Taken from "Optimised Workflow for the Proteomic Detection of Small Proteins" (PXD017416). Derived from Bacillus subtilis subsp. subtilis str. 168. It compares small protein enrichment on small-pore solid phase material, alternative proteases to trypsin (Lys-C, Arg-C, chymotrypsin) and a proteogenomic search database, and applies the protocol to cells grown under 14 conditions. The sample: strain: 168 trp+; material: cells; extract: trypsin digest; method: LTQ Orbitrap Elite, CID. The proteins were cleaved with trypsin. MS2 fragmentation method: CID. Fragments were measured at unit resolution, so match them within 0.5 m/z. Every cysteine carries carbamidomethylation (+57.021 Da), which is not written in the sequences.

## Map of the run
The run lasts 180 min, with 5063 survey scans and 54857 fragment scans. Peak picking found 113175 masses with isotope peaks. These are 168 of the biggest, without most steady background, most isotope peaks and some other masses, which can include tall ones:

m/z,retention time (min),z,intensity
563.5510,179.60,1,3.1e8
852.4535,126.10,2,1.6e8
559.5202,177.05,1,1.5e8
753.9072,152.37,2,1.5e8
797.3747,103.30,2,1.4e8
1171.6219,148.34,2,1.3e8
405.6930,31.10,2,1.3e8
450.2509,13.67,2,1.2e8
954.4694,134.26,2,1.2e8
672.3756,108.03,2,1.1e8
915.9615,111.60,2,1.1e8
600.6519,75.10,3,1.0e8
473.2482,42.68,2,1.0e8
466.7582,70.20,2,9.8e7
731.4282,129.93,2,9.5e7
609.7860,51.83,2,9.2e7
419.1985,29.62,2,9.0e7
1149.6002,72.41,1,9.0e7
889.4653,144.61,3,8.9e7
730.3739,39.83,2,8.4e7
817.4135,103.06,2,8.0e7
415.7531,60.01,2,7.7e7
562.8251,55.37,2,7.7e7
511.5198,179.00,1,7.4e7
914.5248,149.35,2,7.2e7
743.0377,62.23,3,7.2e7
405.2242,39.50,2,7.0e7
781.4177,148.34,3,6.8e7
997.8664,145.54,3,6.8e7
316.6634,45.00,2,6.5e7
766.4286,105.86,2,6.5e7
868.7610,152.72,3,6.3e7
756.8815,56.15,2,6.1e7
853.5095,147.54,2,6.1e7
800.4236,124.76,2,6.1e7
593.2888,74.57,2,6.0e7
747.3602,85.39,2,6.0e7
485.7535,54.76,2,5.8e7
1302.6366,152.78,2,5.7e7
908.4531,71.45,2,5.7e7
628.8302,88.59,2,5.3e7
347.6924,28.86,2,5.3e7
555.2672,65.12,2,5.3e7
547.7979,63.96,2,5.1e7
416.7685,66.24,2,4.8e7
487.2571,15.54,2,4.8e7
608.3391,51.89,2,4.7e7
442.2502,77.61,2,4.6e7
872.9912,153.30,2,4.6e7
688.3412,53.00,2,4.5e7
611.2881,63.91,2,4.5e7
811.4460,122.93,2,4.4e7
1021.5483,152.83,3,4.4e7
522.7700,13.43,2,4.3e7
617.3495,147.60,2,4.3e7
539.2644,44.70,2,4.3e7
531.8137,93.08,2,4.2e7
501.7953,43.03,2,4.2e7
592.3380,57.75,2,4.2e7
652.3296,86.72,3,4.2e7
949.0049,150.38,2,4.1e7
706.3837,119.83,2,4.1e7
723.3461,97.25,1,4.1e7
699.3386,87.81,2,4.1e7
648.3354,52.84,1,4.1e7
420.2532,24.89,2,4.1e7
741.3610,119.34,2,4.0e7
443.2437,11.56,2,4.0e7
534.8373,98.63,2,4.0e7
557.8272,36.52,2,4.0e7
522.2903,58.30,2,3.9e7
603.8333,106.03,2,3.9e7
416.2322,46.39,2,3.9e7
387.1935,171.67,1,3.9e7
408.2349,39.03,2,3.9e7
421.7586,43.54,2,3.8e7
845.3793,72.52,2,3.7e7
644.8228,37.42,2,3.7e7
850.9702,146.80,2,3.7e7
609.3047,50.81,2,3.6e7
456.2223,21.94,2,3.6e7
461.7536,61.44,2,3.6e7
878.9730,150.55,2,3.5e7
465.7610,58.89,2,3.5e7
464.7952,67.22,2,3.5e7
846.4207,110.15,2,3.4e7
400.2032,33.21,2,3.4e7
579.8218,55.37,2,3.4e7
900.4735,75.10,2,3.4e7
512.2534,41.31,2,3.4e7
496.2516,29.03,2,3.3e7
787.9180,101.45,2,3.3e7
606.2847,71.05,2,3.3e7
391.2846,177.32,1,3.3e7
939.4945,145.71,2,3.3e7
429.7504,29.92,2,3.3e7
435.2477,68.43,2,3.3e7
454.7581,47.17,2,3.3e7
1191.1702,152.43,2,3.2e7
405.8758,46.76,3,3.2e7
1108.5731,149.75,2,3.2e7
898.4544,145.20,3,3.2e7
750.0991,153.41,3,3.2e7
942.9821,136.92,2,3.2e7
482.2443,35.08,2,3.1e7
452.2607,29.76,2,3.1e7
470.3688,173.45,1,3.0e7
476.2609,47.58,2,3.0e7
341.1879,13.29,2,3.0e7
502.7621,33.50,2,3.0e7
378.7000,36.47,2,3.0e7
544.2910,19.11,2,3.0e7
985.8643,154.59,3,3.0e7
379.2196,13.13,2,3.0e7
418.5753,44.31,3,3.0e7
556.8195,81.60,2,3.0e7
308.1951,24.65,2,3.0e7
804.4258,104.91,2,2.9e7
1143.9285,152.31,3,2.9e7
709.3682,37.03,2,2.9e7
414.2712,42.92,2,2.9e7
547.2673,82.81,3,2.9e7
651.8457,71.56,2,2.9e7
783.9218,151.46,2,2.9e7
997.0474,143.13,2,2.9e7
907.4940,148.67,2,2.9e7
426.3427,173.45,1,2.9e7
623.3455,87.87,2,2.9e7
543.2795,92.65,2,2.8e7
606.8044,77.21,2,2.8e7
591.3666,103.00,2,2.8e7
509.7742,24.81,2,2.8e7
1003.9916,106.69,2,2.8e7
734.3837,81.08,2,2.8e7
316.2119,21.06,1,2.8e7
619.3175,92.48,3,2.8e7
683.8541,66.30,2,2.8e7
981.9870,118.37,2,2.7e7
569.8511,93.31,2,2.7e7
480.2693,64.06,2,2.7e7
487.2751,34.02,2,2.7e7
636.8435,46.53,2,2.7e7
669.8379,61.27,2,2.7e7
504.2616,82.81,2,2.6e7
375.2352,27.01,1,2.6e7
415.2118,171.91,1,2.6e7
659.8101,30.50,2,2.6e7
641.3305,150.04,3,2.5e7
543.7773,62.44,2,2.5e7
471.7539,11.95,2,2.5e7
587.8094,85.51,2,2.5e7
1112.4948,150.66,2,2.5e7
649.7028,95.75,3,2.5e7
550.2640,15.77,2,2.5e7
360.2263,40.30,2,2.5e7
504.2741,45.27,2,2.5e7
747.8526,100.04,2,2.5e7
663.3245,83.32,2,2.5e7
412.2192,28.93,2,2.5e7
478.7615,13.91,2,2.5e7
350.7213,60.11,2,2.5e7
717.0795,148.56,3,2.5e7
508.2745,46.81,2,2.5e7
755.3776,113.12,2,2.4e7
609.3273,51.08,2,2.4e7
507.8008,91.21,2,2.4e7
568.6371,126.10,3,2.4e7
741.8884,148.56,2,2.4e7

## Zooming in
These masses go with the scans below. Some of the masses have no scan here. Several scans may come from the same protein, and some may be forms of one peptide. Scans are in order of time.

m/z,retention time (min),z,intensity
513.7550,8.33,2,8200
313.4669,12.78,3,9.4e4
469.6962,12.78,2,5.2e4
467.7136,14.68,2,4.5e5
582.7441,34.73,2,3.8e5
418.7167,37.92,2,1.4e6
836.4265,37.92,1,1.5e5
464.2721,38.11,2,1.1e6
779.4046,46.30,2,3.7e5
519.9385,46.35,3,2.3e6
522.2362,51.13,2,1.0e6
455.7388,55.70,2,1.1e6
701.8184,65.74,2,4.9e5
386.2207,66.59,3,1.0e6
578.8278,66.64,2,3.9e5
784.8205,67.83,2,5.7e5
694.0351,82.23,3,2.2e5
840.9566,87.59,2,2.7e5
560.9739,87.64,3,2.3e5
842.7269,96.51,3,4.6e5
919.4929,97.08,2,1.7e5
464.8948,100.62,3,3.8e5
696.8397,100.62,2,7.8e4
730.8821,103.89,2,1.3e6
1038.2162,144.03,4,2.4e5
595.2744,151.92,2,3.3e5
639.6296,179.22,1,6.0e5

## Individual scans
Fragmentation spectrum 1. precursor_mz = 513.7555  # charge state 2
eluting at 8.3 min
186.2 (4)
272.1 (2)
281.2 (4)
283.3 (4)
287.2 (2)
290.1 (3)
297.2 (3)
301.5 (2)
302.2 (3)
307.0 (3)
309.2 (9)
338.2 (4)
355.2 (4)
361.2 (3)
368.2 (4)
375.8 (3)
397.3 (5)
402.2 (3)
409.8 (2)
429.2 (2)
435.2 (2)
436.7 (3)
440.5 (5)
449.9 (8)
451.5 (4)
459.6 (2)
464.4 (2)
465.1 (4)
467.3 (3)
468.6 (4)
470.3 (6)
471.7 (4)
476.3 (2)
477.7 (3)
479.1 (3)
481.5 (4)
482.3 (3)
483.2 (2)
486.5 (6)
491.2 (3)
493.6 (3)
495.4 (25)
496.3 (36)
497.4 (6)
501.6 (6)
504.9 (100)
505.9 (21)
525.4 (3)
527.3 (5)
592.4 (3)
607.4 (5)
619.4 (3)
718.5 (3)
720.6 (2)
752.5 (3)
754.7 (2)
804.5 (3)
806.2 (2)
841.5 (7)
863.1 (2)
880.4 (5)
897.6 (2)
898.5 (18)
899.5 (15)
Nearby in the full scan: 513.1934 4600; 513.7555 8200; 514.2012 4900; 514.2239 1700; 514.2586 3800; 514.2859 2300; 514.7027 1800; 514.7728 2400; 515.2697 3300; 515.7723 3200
Peak identities: 504.9 = prec-H2O 2+, 898.5 = y8, 841.5 = y7, 607.4 = y5, 186.2 = b2, 619.4 = b6, 720.6 = b7
Putative peptide: KGSFAQTCK - firm
From: Antilisterial bacteriocin subtilosin biosynthesis protein AlbA (albA, P71011)

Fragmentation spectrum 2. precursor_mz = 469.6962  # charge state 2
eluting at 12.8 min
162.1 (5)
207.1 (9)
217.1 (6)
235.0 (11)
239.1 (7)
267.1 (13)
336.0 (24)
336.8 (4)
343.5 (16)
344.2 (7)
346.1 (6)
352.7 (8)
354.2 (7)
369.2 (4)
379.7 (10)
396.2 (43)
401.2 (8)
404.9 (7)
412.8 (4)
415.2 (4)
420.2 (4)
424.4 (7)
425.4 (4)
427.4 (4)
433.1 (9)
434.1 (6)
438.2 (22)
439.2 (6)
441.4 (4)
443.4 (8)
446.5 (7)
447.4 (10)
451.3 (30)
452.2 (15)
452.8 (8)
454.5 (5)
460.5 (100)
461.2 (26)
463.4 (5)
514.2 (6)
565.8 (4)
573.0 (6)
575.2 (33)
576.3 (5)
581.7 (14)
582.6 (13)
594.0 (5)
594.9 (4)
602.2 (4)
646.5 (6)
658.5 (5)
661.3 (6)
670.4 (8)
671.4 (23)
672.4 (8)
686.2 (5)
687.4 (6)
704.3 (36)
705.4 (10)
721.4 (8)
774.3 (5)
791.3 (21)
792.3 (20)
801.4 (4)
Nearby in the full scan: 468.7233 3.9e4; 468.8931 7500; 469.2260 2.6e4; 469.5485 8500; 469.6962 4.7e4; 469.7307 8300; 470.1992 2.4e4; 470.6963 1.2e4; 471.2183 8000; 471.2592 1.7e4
Peak identities: 460.5 = prec-H2O 2+, 396.2 = y6 2+, 704.3 = y5, 575.2 = y4, 336.0 = a3, 438.2 = y3, 791.3 = y6, 235.0 = b2, 705.4 = y5 iso1, 207.1 = a2, 217.1 = b2-H2O, 346.1 = b3-H2O, 439.2 = y3 iso1, 661.3 = b5, 576.3 = y4 iso1, 686.2 = y5-H2O, 420.2 = y3-H2O
Putative peptide: FSEHCMK - firm
From: Antilisterial bacteriocin subtilosin biosynthesis protein AlbA (albA, P71011)

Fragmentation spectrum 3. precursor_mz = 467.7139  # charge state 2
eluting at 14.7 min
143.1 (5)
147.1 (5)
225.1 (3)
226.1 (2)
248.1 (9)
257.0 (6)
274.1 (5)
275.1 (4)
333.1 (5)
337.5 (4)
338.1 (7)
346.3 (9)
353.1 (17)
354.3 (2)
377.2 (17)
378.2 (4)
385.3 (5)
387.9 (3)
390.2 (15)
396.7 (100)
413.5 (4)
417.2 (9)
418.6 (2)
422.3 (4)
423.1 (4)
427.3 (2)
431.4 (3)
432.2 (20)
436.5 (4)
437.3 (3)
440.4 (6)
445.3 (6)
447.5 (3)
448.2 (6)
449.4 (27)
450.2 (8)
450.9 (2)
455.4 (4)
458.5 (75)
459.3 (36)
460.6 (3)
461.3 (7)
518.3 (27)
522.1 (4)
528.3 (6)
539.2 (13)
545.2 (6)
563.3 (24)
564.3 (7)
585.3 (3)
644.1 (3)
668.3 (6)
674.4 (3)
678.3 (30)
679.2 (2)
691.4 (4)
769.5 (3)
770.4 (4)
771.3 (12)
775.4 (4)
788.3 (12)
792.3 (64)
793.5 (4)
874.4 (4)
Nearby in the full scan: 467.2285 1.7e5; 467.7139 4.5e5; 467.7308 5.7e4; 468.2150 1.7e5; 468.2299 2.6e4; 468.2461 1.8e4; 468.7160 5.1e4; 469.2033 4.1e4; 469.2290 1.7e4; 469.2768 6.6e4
Peak identities: 396.7 = y7 2+, 458.5 = prec-H2O 2+, 792.3 = y7, 678.3 = y6, 518.3 = y5, 432.2 = y8 2+, 390.2 = y3, 788.3 = b8, 771.3 = b8-NH3, 417.2 = b4, 461.3 = y4, 545.2 = b6, 528.3 = b6-NH3, 143.1 = b2, 147.1 = y1, 333.1 = y2, 793.5 = y7 iso1, 775.4 = y7-NH3, 585.3 = b7-NH3, 679.2 = y6 iso1
Putative peptide: AANCGAGWK - firm
From: Antilisterial bacteriocin subtilosin biosynthesis protein AlbA (albA, P71011)

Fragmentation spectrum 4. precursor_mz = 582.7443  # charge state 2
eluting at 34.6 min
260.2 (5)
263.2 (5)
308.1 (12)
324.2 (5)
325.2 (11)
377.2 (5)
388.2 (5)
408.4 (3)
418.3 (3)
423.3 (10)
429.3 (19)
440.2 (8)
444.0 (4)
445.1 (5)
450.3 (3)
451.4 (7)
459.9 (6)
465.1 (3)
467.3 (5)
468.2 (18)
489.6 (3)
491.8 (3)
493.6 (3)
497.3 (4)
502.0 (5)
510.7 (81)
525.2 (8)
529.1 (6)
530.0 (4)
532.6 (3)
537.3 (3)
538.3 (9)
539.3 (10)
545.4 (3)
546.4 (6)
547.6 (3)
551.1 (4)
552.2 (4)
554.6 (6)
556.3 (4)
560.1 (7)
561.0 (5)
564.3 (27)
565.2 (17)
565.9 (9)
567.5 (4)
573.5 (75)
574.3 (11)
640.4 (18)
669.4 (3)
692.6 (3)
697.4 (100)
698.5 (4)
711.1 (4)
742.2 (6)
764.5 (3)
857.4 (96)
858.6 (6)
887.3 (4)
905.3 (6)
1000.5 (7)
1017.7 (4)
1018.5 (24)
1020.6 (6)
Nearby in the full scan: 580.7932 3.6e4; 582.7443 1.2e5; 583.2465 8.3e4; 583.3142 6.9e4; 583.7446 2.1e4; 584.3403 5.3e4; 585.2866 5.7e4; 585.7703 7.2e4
Peak identities: 697.4 = y6, 857.4 = y7, 510.7 = y8 2+, 573.5 = prec-H2O 2+, 564.3 = b6-H2O, 1018.5 = b9, 429.3 = y7 2+, 640.4 = y5, 468.2 = b4, 308.1 = b3, 539.3 = y9 2+, 423.3 = y3, 440.2 = a4, 525.2 = b5, 742.2 = b7, 905.3 = b8, 858.6 = y7 iso1, 260.2 = y2, 887.3 = b8-H2O, 698.5 = y6 iso1
Putative peptide: SGYCGGCYLK - firm
From: Antilisterial bacteriocin subtilosin biosynthesis protein AlbA (albA, P71011)

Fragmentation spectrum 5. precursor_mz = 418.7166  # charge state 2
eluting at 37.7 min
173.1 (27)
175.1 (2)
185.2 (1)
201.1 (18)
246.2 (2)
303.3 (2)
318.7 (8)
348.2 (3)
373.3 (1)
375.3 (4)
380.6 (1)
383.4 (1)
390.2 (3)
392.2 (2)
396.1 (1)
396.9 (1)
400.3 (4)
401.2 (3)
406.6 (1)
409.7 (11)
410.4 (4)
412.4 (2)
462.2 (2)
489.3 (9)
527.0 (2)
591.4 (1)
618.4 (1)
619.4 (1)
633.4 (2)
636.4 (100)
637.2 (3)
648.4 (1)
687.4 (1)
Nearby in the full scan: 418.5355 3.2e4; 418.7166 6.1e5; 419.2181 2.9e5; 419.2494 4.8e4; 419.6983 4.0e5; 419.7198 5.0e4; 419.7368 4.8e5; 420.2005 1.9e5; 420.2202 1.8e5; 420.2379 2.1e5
Peak identities: 636.4 = y5, 173.1 = a2, 201.1 = b2, 409.7 = prec-H2O 2+, 489.3 = y4, 318.7 = y5 2+, 348.2 = b3, 637.2 = y5 iso1, 246.2 = y2, 175.1 = y1
Putative peptide: SIFNEAR - firm
From: Uncharacterized protein YuaE (yuaE, O32078)

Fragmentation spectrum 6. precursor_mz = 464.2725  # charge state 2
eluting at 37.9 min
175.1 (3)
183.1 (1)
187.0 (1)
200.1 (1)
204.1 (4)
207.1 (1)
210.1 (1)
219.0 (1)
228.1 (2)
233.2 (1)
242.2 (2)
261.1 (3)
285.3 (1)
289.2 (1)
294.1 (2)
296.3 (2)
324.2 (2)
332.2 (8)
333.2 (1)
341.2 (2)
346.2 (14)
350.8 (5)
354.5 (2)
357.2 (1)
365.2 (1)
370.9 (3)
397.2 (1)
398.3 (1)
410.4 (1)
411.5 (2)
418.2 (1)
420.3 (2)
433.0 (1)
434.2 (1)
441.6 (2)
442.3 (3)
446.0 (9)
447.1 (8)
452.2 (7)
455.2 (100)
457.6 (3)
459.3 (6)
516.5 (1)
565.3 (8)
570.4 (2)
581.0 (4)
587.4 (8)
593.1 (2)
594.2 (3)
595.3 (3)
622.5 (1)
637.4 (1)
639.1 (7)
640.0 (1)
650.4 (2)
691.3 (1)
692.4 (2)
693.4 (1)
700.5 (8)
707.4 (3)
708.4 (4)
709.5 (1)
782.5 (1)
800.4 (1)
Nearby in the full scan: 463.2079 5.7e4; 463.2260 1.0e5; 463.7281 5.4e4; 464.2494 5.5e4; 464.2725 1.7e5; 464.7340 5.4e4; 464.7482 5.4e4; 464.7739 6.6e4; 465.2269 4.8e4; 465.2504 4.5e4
Peak identities: 455.2 = prec-H2O 2+, 346.2 = y3, 587.4 = y5, 700.5 = y6, 565.3 = b5-NH3, 452.2 = b4-NH3, 459.3 = y4, 350.8 = y6 2+, 175.1 = y1, 442.3 = y4-NH3, 294.1 = y5 2+, 324.2 = b3-NH3
Putative peptide: QVIQLGNR - firm
From: Antilisterial bacteriocin subtilosin biosynthesis protein AlbA (albA, P71011)

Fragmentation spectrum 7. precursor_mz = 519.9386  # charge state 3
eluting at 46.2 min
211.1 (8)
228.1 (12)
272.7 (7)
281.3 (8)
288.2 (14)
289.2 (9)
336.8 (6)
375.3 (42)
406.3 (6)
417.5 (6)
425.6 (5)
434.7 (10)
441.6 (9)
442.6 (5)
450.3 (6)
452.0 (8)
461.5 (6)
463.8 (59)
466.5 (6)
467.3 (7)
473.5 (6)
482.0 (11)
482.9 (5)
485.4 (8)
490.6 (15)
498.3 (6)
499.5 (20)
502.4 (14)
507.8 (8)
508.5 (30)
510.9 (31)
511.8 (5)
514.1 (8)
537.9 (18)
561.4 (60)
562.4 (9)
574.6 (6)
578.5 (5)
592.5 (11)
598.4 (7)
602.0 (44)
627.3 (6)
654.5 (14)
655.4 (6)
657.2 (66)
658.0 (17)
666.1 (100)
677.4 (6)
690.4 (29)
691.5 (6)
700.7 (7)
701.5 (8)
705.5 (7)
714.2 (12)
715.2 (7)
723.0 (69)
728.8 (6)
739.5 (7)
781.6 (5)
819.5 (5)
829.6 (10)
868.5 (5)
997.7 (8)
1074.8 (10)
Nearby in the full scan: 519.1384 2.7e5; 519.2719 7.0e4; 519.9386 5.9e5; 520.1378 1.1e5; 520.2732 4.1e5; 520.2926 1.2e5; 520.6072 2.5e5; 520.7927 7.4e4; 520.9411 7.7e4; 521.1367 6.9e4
Peak identities: 666.1 = y11 2+, 723.0 = y12 2+, 561.4 = y4, 602.0 = y10 2+, 375.3 = y3, 690.4 = y5, 499.5 = b9 2+, 537.9 = y9 2+, 288.2 = y2, 228.1 = b2, 592.5 = b10 2+, 434.7 = b8 2+, 562.4 = y4 iso1, 281.3 = y4 2+, 211.1 = b2-NH3, 997.7 = b9, 739.5 = b7, 467.3 = b4-NH3, 691.5 = y5 iso1, 819.5 = y6, 868.5 = b8
Putative peptide: LNQKPSAEEWSIR - firm
From: Uncharacterized protein YuaE (yuaE, O32078)

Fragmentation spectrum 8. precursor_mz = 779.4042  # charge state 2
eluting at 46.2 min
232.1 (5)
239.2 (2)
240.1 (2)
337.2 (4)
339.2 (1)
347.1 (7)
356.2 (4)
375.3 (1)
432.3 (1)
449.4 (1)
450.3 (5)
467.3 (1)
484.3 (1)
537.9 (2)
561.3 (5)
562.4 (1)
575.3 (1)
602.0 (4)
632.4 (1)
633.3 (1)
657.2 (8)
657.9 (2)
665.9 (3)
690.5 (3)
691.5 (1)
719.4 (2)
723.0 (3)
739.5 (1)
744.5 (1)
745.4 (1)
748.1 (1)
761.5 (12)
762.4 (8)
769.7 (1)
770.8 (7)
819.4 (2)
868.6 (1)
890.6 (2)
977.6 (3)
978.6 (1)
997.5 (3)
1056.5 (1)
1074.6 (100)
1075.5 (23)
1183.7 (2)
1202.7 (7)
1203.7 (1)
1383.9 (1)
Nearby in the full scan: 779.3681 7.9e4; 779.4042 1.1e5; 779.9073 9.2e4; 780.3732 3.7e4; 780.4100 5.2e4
The same neutral mass as scan 7, in a different charge state and at about the same time. Recurring here: that scan's b9, y4, y5, y6, y10 2+, y11 2+ and y12 2+.
Peak identities: 1074.6 = y9, 1075.5 = y9 iso1, 657.2 = y11-H2O 2+, 1202.7 = y10, 561.3 = y4, 602.0 = y10 2+, 356.2 = b3, 723.0 = y12 2+, 690.5 = y5, 977.6 = y8, 665.9 = y11 2+, 997.5 = b9, 819.4 = y6, 1203.7 = y10 iso1, 978.6 = y8 iso1, 691.5 = y5 iso1, 562.4 = y4 iso1
Putative peptide: LNQKPSAEEWSIR - firm
From: Uncharacterized protein YuaE (yuaE, O32078)

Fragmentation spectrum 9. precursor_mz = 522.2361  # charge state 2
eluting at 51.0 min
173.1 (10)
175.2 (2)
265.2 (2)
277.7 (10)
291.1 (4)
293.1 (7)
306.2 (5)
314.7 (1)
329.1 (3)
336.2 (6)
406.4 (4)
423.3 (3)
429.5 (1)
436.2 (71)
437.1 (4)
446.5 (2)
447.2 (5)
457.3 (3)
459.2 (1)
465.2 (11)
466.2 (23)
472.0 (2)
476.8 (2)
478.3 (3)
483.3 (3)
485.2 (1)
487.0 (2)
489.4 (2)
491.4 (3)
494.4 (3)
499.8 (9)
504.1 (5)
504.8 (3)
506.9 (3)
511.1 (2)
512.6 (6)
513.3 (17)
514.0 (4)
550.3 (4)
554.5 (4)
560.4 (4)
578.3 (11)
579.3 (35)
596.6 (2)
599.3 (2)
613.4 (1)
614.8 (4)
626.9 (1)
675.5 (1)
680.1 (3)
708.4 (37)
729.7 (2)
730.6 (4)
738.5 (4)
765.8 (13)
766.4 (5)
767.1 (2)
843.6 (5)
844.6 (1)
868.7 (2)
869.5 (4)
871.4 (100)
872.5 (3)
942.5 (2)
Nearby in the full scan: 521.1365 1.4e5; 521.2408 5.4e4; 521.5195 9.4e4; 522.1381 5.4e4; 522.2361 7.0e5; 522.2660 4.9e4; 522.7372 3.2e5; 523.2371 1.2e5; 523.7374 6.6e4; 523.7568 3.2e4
Peak identities: 871.4 = y6, 436.2 = y6 2+, 708.4 = y5, 579.3 = y4, 466.2 = y3, 513.3 = prec-H2O 2+, 578.3 = b5, 465.2 = b4, 173.1 = b2, 336.2 = b3, 447.2 = b4-H2O, 306.2 = y2, 738.5 = b6, 560.4 = b5-H2O, 869.5 = b7, 872.5 = y6 iso1, 175.2 = y1
Putative peptide: TAYELCMR - firm
From: Antilisterial bacteriocin subtilosin biosynthesis protein AlbA (albA, P71011)

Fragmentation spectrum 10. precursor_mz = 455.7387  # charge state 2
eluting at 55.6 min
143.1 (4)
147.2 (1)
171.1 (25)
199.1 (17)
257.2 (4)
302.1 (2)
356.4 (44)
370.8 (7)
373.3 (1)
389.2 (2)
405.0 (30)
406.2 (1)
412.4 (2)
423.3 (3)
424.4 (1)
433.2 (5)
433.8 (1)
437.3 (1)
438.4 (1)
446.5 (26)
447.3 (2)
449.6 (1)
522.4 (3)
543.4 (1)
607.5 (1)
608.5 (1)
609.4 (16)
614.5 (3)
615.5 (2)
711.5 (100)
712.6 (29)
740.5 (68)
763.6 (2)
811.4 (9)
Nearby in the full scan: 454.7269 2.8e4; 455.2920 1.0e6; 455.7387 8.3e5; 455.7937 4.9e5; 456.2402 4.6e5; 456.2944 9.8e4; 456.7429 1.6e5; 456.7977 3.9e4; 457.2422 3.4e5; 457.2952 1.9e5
Peak identities: 740.5 = y6, 446.5 = prec-H2O 2+, 171.1 = b2, 609.4 = y5, 811.4 = y7, 370.8 = y6 2+, 143.1 = a2, 522.4 = y4, 423.3 = y3, 424.4 = y3 iso1, 147.2 = y1
Putative peptide: VAMSVFEK - firm
From: Antilisterial bacteriocin subtilosin biosynthesis protein AlbA (albA, P71011)

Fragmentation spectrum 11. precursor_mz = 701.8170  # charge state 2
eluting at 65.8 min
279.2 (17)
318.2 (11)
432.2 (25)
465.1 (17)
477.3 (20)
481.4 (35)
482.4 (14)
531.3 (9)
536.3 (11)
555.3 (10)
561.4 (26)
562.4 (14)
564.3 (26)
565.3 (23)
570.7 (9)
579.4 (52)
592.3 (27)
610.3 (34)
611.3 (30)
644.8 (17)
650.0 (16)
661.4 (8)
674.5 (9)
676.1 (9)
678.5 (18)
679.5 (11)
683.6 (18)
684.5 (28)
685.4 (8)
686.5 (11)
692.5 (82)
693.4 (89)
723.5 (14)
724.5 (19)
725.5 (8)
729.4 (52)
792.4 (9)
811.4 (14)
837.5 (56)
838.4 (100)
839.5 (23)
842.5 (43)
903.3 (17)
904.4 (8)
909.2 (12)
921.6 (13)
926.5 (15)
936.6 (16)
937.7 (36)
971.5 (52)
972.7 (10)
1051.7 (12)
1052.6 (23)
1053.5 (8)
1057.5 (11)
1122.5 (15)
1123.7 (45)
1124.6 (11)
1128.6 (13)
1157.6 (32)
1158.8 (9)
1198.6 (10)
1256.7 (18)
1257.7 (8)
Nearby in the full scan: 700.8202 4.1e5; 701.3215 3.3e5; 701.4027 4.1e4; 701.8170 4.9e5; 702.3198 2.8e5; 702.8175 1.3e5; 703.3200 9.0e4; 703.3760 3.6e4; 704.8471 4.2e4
Peak identities: 692.5 = prec-H2O 2+, 971.5 = y8, 579.4 = y9 2+, 729.4 = y6, 842.5 = y7, 1157.6 = y9, 592.3 = y5, 561.4 = b4, 432.2 = b3, 477.3 = y4, 1256.7 = b10, 926.5 = b7, 811.4 = b6, 1128.6 = b9, 1057.5 = b8, 972.7 = y8 iso1, 674.5 = b5, 1158.8 = y9 iso1, 1257.7 = b10 iso1
Putative peptide: NMWEIHDMAQK - firm
From: Antilisterial bacteriocin subtilosin biosynthesis protein AlbA (albA, P71011)

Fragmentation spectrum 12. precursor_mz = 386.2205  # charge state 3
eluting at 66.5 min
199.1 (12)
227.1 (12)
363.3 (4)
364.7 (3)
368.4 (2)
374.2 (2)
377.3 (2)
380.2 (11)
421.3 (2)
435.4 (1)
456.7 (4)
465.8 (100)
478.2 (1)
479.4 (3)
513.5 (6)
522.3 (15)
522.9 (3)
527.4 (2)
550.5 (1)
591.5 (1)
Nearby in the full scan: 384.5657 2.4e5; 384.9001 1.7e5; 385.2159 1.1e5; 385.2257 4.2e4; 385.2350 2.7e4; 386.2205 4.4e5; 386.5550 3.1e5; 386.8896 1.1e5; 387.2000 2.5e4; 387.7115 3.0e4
Peak identities: 465.8 = y8 2+, 522.3 = y9 2+, 199.1 = a2, 227.1 = b2, 380.2 = prec-H2O 3+, 513.5 = y9-H2O 2+, 456.7 = y8-H2O 2+, 364.7 = y6 2+, 421.3 = y3
Putative peptide: LLSDHGIFVR - firm
From: Antilisterial bacteriocin subtilosin biosynthesis protein AlbA (albA, P71011)

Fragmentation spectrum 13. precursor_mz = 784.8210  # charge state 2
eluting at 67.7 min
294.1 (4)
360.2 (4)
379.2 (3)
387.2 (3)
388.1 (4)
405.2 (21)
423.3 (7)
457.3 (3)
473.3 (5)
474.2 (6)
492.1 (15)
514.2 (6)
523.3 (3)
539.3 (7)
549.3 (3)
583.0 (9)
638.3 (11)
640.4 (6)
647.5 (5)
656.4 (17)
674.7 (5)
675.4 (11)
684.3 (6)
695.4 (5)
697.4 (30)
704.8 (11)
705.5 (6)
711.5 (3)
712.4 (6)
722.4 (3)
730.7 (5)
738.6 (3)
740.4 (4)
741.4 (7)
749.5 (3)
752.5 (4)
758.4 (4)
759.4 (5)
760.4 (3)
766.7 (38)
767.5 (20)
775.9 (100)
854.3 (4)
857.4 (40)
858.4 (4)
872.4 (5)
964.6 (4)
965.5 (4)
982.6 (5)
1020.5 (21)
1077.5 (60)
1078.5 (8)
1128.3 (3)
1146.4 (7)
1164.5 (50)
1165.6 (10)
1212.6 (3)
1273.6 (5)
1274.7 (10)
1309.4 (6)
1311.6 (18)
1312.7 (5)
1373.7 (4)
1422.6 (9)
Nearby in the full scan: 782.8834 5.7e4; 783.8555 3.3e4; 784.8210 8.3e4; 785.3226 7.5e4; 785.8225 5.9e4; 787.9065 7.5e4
Compared with scan 4, this peptide measures about 404.15 Da heavier. Shared peaks include that scan's y3, y5, y6, y7 and y9 2+. Moved by the same mass: scan 4's b3 to 712.4 (b6 here), b4 to 872.4 (b7 here), b7 to 1146.4 (b10 here), b8 to 1309.4 (b11 here), b9 to 1422.6 (b12 here).
Peak identities: 775.9 = prec-H2O 2+, 1077.5 = y9, 1164.5 = y10, 857.4 = y7, 697.4 = y6, 405.2 = b3, 1020.5 = y8, 1311.6 = y11, 656.4 = y11 2+, 492.1 = b4, 704.8 = y12 2+, 1165.6 = y10 iso1, 1422.6 = b12, 583.0 = y10 2+, 1078.5 = y9 iso1, 539.3 = y9 2+, 1146.4 = b10, 423.3 = y3, 640.4 = y5, 474.2 = b4-H2O, 1309.4 = b11, 684.3 = a6, 712.4 = b6, 1312.7 = y11 iso1, 872.4 = b7, 854.3 = b7-H2O, 858.4 = y7 iso1, 549.3 = b5, 1128.3 = b10-H2O, 387.2 = b3-H2O
Putative peptide: CPFSGYCGGCYLK - firm
From: Antilisterial bacteriocin subtilosin biosynthesis protein AlbA (albA, P71011)

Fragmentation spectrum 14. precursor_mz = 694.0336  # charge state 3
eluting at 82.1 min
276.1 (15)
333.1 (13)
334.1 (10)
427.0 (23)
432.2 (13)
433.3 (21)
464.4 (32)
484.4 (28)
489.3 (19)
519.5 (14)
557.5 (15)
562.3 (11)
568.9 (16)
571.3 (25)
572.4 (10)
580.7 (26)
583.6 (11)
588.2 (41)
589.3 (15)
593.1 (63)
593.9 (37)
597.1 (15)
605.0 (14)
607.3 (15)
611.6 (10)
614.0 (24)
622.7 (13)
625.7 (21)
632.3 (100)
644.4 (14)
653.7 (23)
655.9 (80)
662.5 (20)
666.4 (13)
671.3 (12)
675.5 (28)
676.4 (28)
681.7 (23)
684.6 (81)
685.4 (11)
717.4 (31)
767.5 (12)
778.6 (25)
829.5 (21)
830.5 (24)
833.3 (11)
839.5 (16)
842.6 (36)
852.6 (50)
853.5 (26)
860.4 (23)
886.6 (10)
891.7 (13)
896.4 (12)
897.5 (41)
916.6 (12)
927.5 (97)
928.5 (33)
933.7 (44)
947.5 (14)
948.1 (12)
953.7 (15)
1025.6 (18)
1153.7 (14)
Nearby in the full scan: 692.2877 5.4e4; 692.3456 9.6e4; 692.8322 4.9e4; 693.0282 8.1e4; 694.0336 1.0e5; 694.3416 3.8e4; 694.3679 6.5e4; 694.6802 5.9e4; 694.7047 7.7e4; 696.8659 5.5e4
Peak identities: 632.3 = y16 3+, 927.5 = y8, 655.9 = y17 3+, 593.1 = y10 2+, 588.2 = y5, 842.6 = y14 2+, 928.5 = y8 iso1, 464.4 = y8 2+, 717.4 = y6, 571.3 = y5-NH3, 778.6 = y13 2+, 830.5 = y7, 489.3 = y4, 1025.6 = b9, 953.7 = b17 2+, 589.3 = y5 iso1, 519.5 = y13 3+ or y9-H2O 2+, 947.5 = y16 2+, 1153.7 = b10, 767.5 = b7, 896.4 = b8, 562.3 = y14 3+, 572.4 = y5-NH3 iso1
Putative peptide: DAPIKEIEEKPLEVAQDR - firm
From: Uncharacterized protein YuaE (yuaE, O32078)

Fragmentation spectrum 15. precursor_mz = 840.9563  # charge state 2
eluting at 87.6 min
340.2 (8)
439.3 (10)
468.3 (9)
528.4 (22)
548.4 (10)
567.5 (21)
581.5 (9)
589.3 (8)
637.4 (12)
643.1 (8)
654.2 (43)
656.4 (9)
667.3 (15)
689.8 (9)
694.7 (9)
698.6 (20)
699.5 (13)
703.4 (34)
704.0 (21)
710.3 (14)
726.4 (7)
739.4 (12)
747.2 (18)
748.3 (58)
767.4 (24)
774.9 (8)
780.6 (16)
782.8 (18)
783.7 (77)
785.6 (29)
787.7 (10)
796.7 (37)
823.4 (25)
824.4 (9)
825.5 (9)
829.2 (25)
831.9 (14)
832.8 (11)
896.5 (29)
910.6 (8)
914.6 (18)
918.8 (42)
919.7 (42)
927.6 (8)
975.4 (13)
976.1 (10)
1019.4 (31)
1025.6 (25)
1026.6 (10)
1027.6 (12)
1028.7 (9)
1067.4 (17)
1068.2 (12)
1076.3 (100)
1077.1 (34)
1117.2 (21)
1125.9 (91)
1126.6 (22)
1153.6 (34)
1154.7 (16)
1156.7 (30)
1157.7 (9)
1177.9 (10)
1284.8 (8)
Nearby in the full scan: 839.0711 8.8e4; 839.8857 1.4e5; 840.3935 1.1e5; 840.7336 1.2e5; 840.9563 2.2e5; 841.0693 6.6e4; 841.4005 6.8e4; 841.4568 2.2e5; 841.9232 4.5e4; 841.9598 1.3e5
Against scan 14, the neutral mass is about 399.18 Da lighter. Shared peaks include that scan's b7, b8, b9 and b10. Moved by the same mass, divided by the ion's charge: scan 14's y8 to 528.4 (y5 here), y14 2+ to 643.1 (y11 2+ here), y16 2+ to 748.3 (y13 2+ here).
Peak identities: 783.7 = y14 2+, 748.3 = y13 2+, 654.2 = b6, 796.7 = b14 2+, 1153.6 = b10, 1156.7 = y10, 785.6 = y7, 896.5 = b8, 1025.6 = b9, 767.4 = b7, 528.4 = y5, 914.6 = y8, 1154.7 = b10 iso1, 831.9 = prec-H2O 2+, 1027.6 = y9, 637.4 = b6-NH3, 1026.6 = b9 iso1, 656.4 = y6, 1157.7 = y10 iso1, 1028.7 = y9 iso1, 1284.8 = y11, 643.1 = y11 2+
Putative peptide: DAPIKEIEEKPLEVA - firm
From: Uncharacterized protein YuaE (yuaE, O32078)

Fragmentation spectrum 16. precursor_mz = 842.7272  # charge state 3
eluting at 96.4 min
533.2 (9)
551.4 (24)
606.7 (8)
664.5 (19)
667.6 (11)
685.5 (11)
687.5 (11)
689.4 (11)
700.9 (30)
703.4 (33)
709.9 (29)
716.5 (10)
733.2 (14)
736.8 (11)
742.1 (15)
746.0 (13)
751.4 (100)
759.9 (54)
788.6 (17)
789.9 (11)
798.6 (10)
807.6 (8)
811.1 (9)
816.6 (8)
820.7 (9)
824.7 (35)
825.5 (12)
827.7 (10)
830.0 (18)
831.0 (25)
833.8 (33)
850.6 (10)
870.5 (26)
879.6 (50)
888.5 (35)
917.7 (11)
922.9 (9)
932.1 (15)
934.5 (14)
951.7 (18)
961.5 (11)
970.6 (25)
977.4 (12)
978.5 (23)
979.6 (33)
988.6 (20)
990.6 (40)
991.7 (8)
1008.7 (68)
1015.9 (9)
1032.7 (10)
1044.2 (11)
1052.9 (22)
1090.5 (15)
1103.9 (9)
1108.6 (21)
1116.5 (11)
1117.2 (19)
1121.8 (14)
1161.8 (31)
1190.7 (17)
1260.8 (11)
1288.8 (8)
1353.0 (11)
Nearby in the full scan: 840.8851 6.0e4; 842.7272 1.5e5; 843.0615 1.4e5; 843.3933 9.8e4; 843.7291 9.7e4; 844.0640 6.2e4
Peak identities: 1008.7 = y9, 759.9 = b13 2+, 879.6 = b16-H2O 2+, 990.6 = y9-H2O or y18-H2O 2+, 888.5 = b16 2+, 979.6 = b18-H2O 2+, 703.4 = b12 2+, 709.9 = y13 2+, 551.4 = y4, 1108.6 = b9, 988.6 = b18 2+, 664.5 = y5, 1117.2 = b20 2+, 951.7 = y8, 830.0 = b15-H2O 2+, 1190.7 = b21 2+, 1090.5 = b9-H2O, 932.1 = b17 2+, 934.5 = b7, 1121.8 = y10, 850.6 = y7
Putative peptide: CAHCYLESSPEALGTVSIEQFK - firm
From: Antilisterial bacteriocin subtilosin biosynthesis protein AlbA (albA, P71011)

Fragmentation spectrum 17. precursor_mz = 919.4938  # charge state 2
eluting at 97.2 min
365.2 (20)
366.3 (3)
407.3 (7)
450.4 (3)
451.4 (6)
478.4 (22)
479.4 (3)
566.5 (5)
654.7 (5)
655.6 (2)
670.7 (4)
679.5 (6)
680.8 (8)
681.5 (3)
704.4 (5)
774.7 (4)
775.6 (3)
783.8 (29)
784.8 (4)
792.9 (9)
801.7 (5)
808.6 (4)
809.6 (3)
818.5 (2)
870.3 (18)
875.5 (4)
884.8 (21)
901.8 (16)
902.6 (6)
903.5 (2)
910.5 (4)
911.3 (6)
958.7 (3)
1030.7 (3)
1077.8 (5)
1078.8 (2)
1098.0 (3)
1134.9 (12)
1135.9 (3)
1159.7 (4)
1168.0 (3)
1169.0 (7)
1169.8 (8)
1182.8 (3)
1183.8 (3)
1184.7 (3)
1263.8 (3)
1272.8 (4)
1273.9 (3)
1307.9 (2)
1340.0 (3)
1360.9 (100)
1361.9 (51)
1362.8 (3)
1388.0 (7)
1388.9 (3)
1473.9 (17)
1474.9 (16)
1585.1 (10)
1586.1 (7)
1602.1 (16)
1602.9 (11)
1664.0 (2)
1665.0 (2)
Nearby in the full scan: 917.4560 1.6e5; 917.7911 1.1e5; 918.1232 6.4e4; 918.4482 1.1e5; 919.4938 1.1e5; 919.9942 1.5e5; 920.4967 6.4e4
Peak identities: 1360.9 = y12, 1361.9 = y12 iso1, 478.4 = b4, 365.2 = b3, 870.3 = y15 2+, 1473.9 = y13, 1474.9 = y13 iso1, 1602.1 = y14, 1134.9 = y10, 1602.9 = y14 iso1, 1585.1 = y14-NH3, 1388.0 = b13, 1586.1 = y14-NH3 iso1, 679.5 = y5, 451.4 = y3, 1077.8 = y9, 704.4 = b6, 566.5 = y4, 1159.7 = b11, 808.6 = y6, 1272.8 = b12, 1030.7 = b10, 366.3 = b3 iso1, 479.4 = b4 iso1, 1263.8 = y11, 450.4 = a4, 1135.9 = y10 iso1, 1273.9 = b12 iso1, 809.6 = y6 iso1, 1388.9 = b13 iso1, 1664.0 = b15, 818.5 = b8, 1665.0 = b15 iso1, 1078.8 = y9 iso1
Putative peptide: VHQLPEGGVLEIDYLR - firm
From: Antilisterial bacteriocin subtilosin biosynthesis protein AlbA (albA, P71011)

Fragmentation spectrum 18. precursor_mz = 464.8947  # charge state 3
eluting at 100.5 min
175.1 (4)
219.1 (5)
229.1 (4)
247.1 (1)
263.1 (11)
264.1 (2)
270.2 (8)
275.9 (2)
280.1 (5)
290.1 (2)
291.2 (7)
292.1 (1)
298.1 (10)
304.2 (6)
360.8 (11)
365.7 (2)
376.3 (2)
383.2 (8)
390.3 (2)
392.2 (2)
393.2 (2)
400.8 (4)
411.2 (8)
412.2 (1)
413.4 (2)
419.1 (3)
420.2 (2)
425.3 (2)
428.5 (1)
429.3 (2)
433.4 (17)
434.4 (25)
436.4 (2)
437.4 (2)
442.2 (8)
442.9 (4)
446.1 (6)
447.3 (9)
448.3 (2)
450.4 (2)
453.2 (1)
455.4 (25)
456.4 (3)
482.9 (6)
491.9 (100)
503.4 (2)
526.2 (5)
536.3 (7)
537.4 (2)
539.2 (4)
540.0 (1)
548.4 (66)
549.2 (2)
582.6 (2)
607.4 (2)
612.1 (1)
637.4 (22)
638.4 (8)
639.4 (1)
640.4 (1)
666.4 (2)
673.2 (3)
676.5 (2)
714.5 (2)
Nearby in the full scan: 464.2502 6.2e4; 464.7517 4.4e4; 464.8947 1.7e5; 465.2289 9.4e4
Peak identities: 491.9 = y8 2+, 548.4 = y9 2+, 434.4 = y7 2+, 360.8 = y6 2+, 298.1 = b2, 411.2 = b3, 383.2 = a3, 270.2 = a2, 304.2 = y5 2+, 280.1 = b2-H2O, 526.2 = b4, 673.2 = b5, 393.2 = b3-H2O, 412.2 = b3 iso1
Putative peptide: (-17.03)-QWIDFIGHHEK - firm
From: Uncharacterized protein YuaE (yuaE, O32078)

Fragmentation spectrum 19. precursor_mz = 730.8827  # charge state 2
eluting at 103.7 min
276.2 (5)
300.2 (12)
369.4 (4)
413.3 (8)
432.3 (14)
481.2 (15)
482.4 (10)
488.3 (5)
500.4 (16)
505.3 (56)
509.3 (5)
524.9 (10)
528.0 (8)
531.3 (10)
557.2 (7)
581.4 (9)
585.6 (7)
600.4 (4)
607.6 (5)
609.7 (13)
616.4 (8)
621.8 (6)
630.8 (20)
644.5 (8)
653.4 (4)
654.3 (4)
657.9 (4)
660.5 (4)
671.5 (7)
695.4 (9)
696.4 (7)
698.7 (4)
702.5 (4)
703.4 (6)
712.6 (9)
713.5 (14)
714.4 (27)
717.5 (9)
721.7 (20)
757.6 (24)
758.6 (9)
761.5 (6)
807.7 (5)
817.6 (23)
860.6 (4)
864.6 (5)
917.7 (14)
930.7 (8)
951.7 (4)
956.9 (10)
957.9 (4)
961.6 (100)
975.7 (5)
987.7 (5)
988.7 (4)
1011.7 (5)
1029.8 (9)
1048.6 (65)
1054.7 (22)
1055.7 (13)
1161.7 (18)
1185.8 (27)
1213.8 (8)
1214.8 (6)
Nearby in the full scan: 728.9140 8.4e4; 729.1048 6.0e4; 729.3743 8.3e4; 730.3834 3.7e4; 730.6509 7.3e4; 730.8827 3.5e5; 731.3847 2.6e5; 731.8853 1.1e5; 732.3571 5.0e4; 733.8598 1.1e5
Peak identities: 961.6 = y8, 1048.6 = y9, 1185.8 = b11, 630.8 = y11 2+, 1161.7 = y10, 500.4 = b5, 481.2 = y8 2+, 432.3 = y3, 300.2 = b3, 524.9 = y9 2+, 531.3 = y4, 1029.8 = b10, 581.4 = y10 2+, 717.5 = y6, 930.7 = b9, 413.3 = b4, 276.2 = y2, 864.6 = y7, 1011.7 = b10-H2O, 660.5 = y5
Putative peptide: SIVISPFGEVRPC - firm
From: Antilisterial bacteriocin subtilosin biosynthesis protein AlbA (albA, P71011)

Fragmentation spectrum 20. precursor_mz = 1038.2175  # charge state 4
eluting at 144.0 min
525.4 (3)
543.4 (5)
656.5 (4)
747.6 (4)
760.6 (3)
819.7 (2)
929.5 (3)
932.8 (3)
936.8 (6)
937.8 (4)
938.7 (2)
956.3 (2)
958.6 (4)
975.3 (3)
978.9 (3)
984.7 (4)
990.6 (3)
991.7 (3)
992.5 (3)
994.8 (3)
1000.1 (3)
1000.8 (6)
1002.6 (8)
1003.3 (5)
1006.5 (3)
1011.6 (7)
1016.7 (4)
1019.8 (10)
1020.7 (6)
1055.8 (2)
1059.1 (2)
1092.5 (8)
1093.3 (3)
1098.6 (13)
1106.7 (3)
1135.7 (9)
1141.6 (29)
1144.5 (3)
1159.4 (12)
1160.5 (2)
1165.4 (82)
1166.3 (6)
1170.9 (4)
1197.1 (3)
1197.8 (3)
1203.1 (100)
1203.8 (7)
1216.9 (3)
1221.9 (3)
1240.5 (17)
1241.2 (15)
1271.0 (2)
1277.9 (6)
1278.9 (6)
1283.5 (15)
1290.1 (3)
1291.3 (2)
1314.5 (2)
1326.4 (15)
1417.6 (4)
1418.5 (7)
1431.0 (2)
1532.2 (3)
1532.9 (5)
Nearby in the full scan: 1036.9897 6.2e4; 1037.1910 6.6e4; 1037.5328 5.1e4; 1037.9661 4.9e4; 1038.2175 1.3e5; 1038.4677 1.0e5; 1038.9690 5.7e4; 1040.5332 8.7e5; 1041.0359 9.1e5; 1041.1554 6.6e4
Peak identities: 1141.6 = y27 3+, 1240.5 = y30 3+, 1098.6 = y26 3+, 1092.5 = y26-H2O 3+ or y26-NH3 3+, 543.4 = b5, 656.5 = b6, 747.6 = y6, 1417.6 = y22 2+, 991.7 = y8, 1106.7 = y9, 1144.5 = b10
Putative peptide: TAEQILAEQCAVYDESPEDHKDWYYDMLNMLQNK via the M+2 peak - good
From: Antilisterial bacteriocin subtilosin biosynthesis protein AlbA (albA, P71011)

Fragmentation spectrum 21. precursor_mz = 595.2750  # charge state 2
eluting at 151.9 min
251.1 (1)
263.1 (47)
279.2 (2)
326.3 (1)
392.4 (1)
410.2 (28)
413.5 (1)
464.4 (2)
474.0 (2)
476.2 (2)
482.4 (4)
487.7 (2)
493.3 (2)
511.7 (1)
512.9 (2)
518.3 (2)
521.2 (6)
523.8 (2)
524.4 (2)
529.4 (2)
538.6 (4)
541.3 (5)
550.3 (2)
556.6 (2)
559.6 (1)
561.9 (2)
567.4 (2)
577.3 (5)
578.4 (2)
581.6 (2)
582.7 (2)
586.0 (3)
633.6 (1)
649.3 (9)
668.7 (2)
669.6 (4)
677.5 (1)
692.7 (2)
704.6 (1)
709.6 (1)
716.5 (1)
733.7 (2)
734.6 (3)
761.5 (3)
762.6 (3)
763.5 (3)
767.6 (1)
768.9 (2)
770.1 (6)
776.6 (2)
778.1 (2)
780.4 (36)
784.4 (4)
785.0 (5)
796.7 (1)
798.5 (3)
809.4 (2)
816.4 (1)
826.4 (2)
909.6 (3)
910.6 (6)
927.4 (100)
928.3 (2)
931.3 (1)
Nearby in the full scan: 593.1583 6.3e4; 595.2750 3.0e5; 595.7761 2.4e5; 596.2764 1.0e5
Peak identities: 927.4 = b7, 263.1 = y2, 780.4 = b6, 410.2 = y3, 649.3 = b5, 521.2 = b4, 541.3 = y4, 798.5 = y6, 928.3 = b7 iso1, 279.2 = b2
Putative peptide: MFIEQMFPF - firm
From: Antilisterial bacteriocin subtilosin biosynthesis protein AlbA (albA, P71011)

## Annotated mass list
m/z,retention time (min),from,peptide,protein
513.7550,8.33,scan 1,KGSFAQTCK,albA
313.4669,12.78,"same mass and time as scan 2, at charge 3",FSEHCMK,albA
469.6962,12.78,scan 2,FSEHCMK,albA
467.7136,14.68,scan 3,AANCGAGWK,albA
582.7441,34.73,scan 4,SGYCGGCYLK,albA
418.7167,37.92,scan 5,SIFNEAR,yuaE
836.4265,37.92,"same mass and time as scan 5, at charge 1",SIFNEAR,yuaE
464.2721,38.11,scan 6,QVIQLGNR,albA
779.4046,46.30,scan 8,LNQKPSAEEWSIR,yuaE
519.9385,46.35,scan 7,LNQKPSAEEWSIR,yuaE
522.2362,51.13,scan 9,TAYELCMR,albA
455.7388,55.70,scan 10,VAMSVFEK,albA
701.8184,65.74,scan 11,NMWEIHDMAQK,albA
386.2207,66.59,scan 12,LLSDHGIFVR,albA
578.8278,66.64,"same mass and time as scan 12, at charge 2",LLSDHGIFVR,albA
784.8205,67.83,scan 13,CPFSGYCGGCYLK,albA
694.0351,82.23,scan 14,DAPIKEIEEKPLEVAQDR,yuaE
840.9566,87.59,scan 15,DAPIKEIEEKPLEVA,yuaE
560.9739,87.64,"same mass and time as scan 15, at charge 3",DAPIKEIEEKPLEVA,yuaE
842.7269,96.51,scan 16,CAHCYLESSPEALGTVSIEQFK,albA
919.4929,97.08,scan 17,VHQLPEGGVLEIDYLR,albA
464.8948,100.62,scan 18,(-17.03)-QWIDFIGHHEK,yuaE
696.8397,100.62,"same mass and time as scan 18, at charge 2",(-17.03)-QWIDFIGHHEK,yuaE
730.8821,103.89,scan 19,SIVISPFGEVRPC,albA
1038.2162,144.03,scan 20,TAEQILAEQCAVYDESPEDHKDWYYDMLNMLQNK via the M+2 peak,albA
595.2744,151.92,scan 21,MFIEQMFPF,albA
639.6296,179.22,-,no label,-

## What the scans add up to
- Scans 1, 2, 3, 4, 6, 9, 10, 11, 12, 13, 16, 17, 19, 20 and 21: 15 peptides of Antilisterial bacteriocin subtilosin biosynthesis protein AlbA (albA, P71011). These scans cover residues 1-9, 16-31, 47-54, 60-101, 133-154, 240-248, 252-280, 341-362, 399-405 and 408-420 of its 448 residues.
- Scans 5, 7, 8, 14, 15 and 18: 5 peptides of Uncharacterized protein YuaE (yuaE, O32078). These scans cover residues 2-8, 23-35, 58-75 and 136-146 of its 162 residues.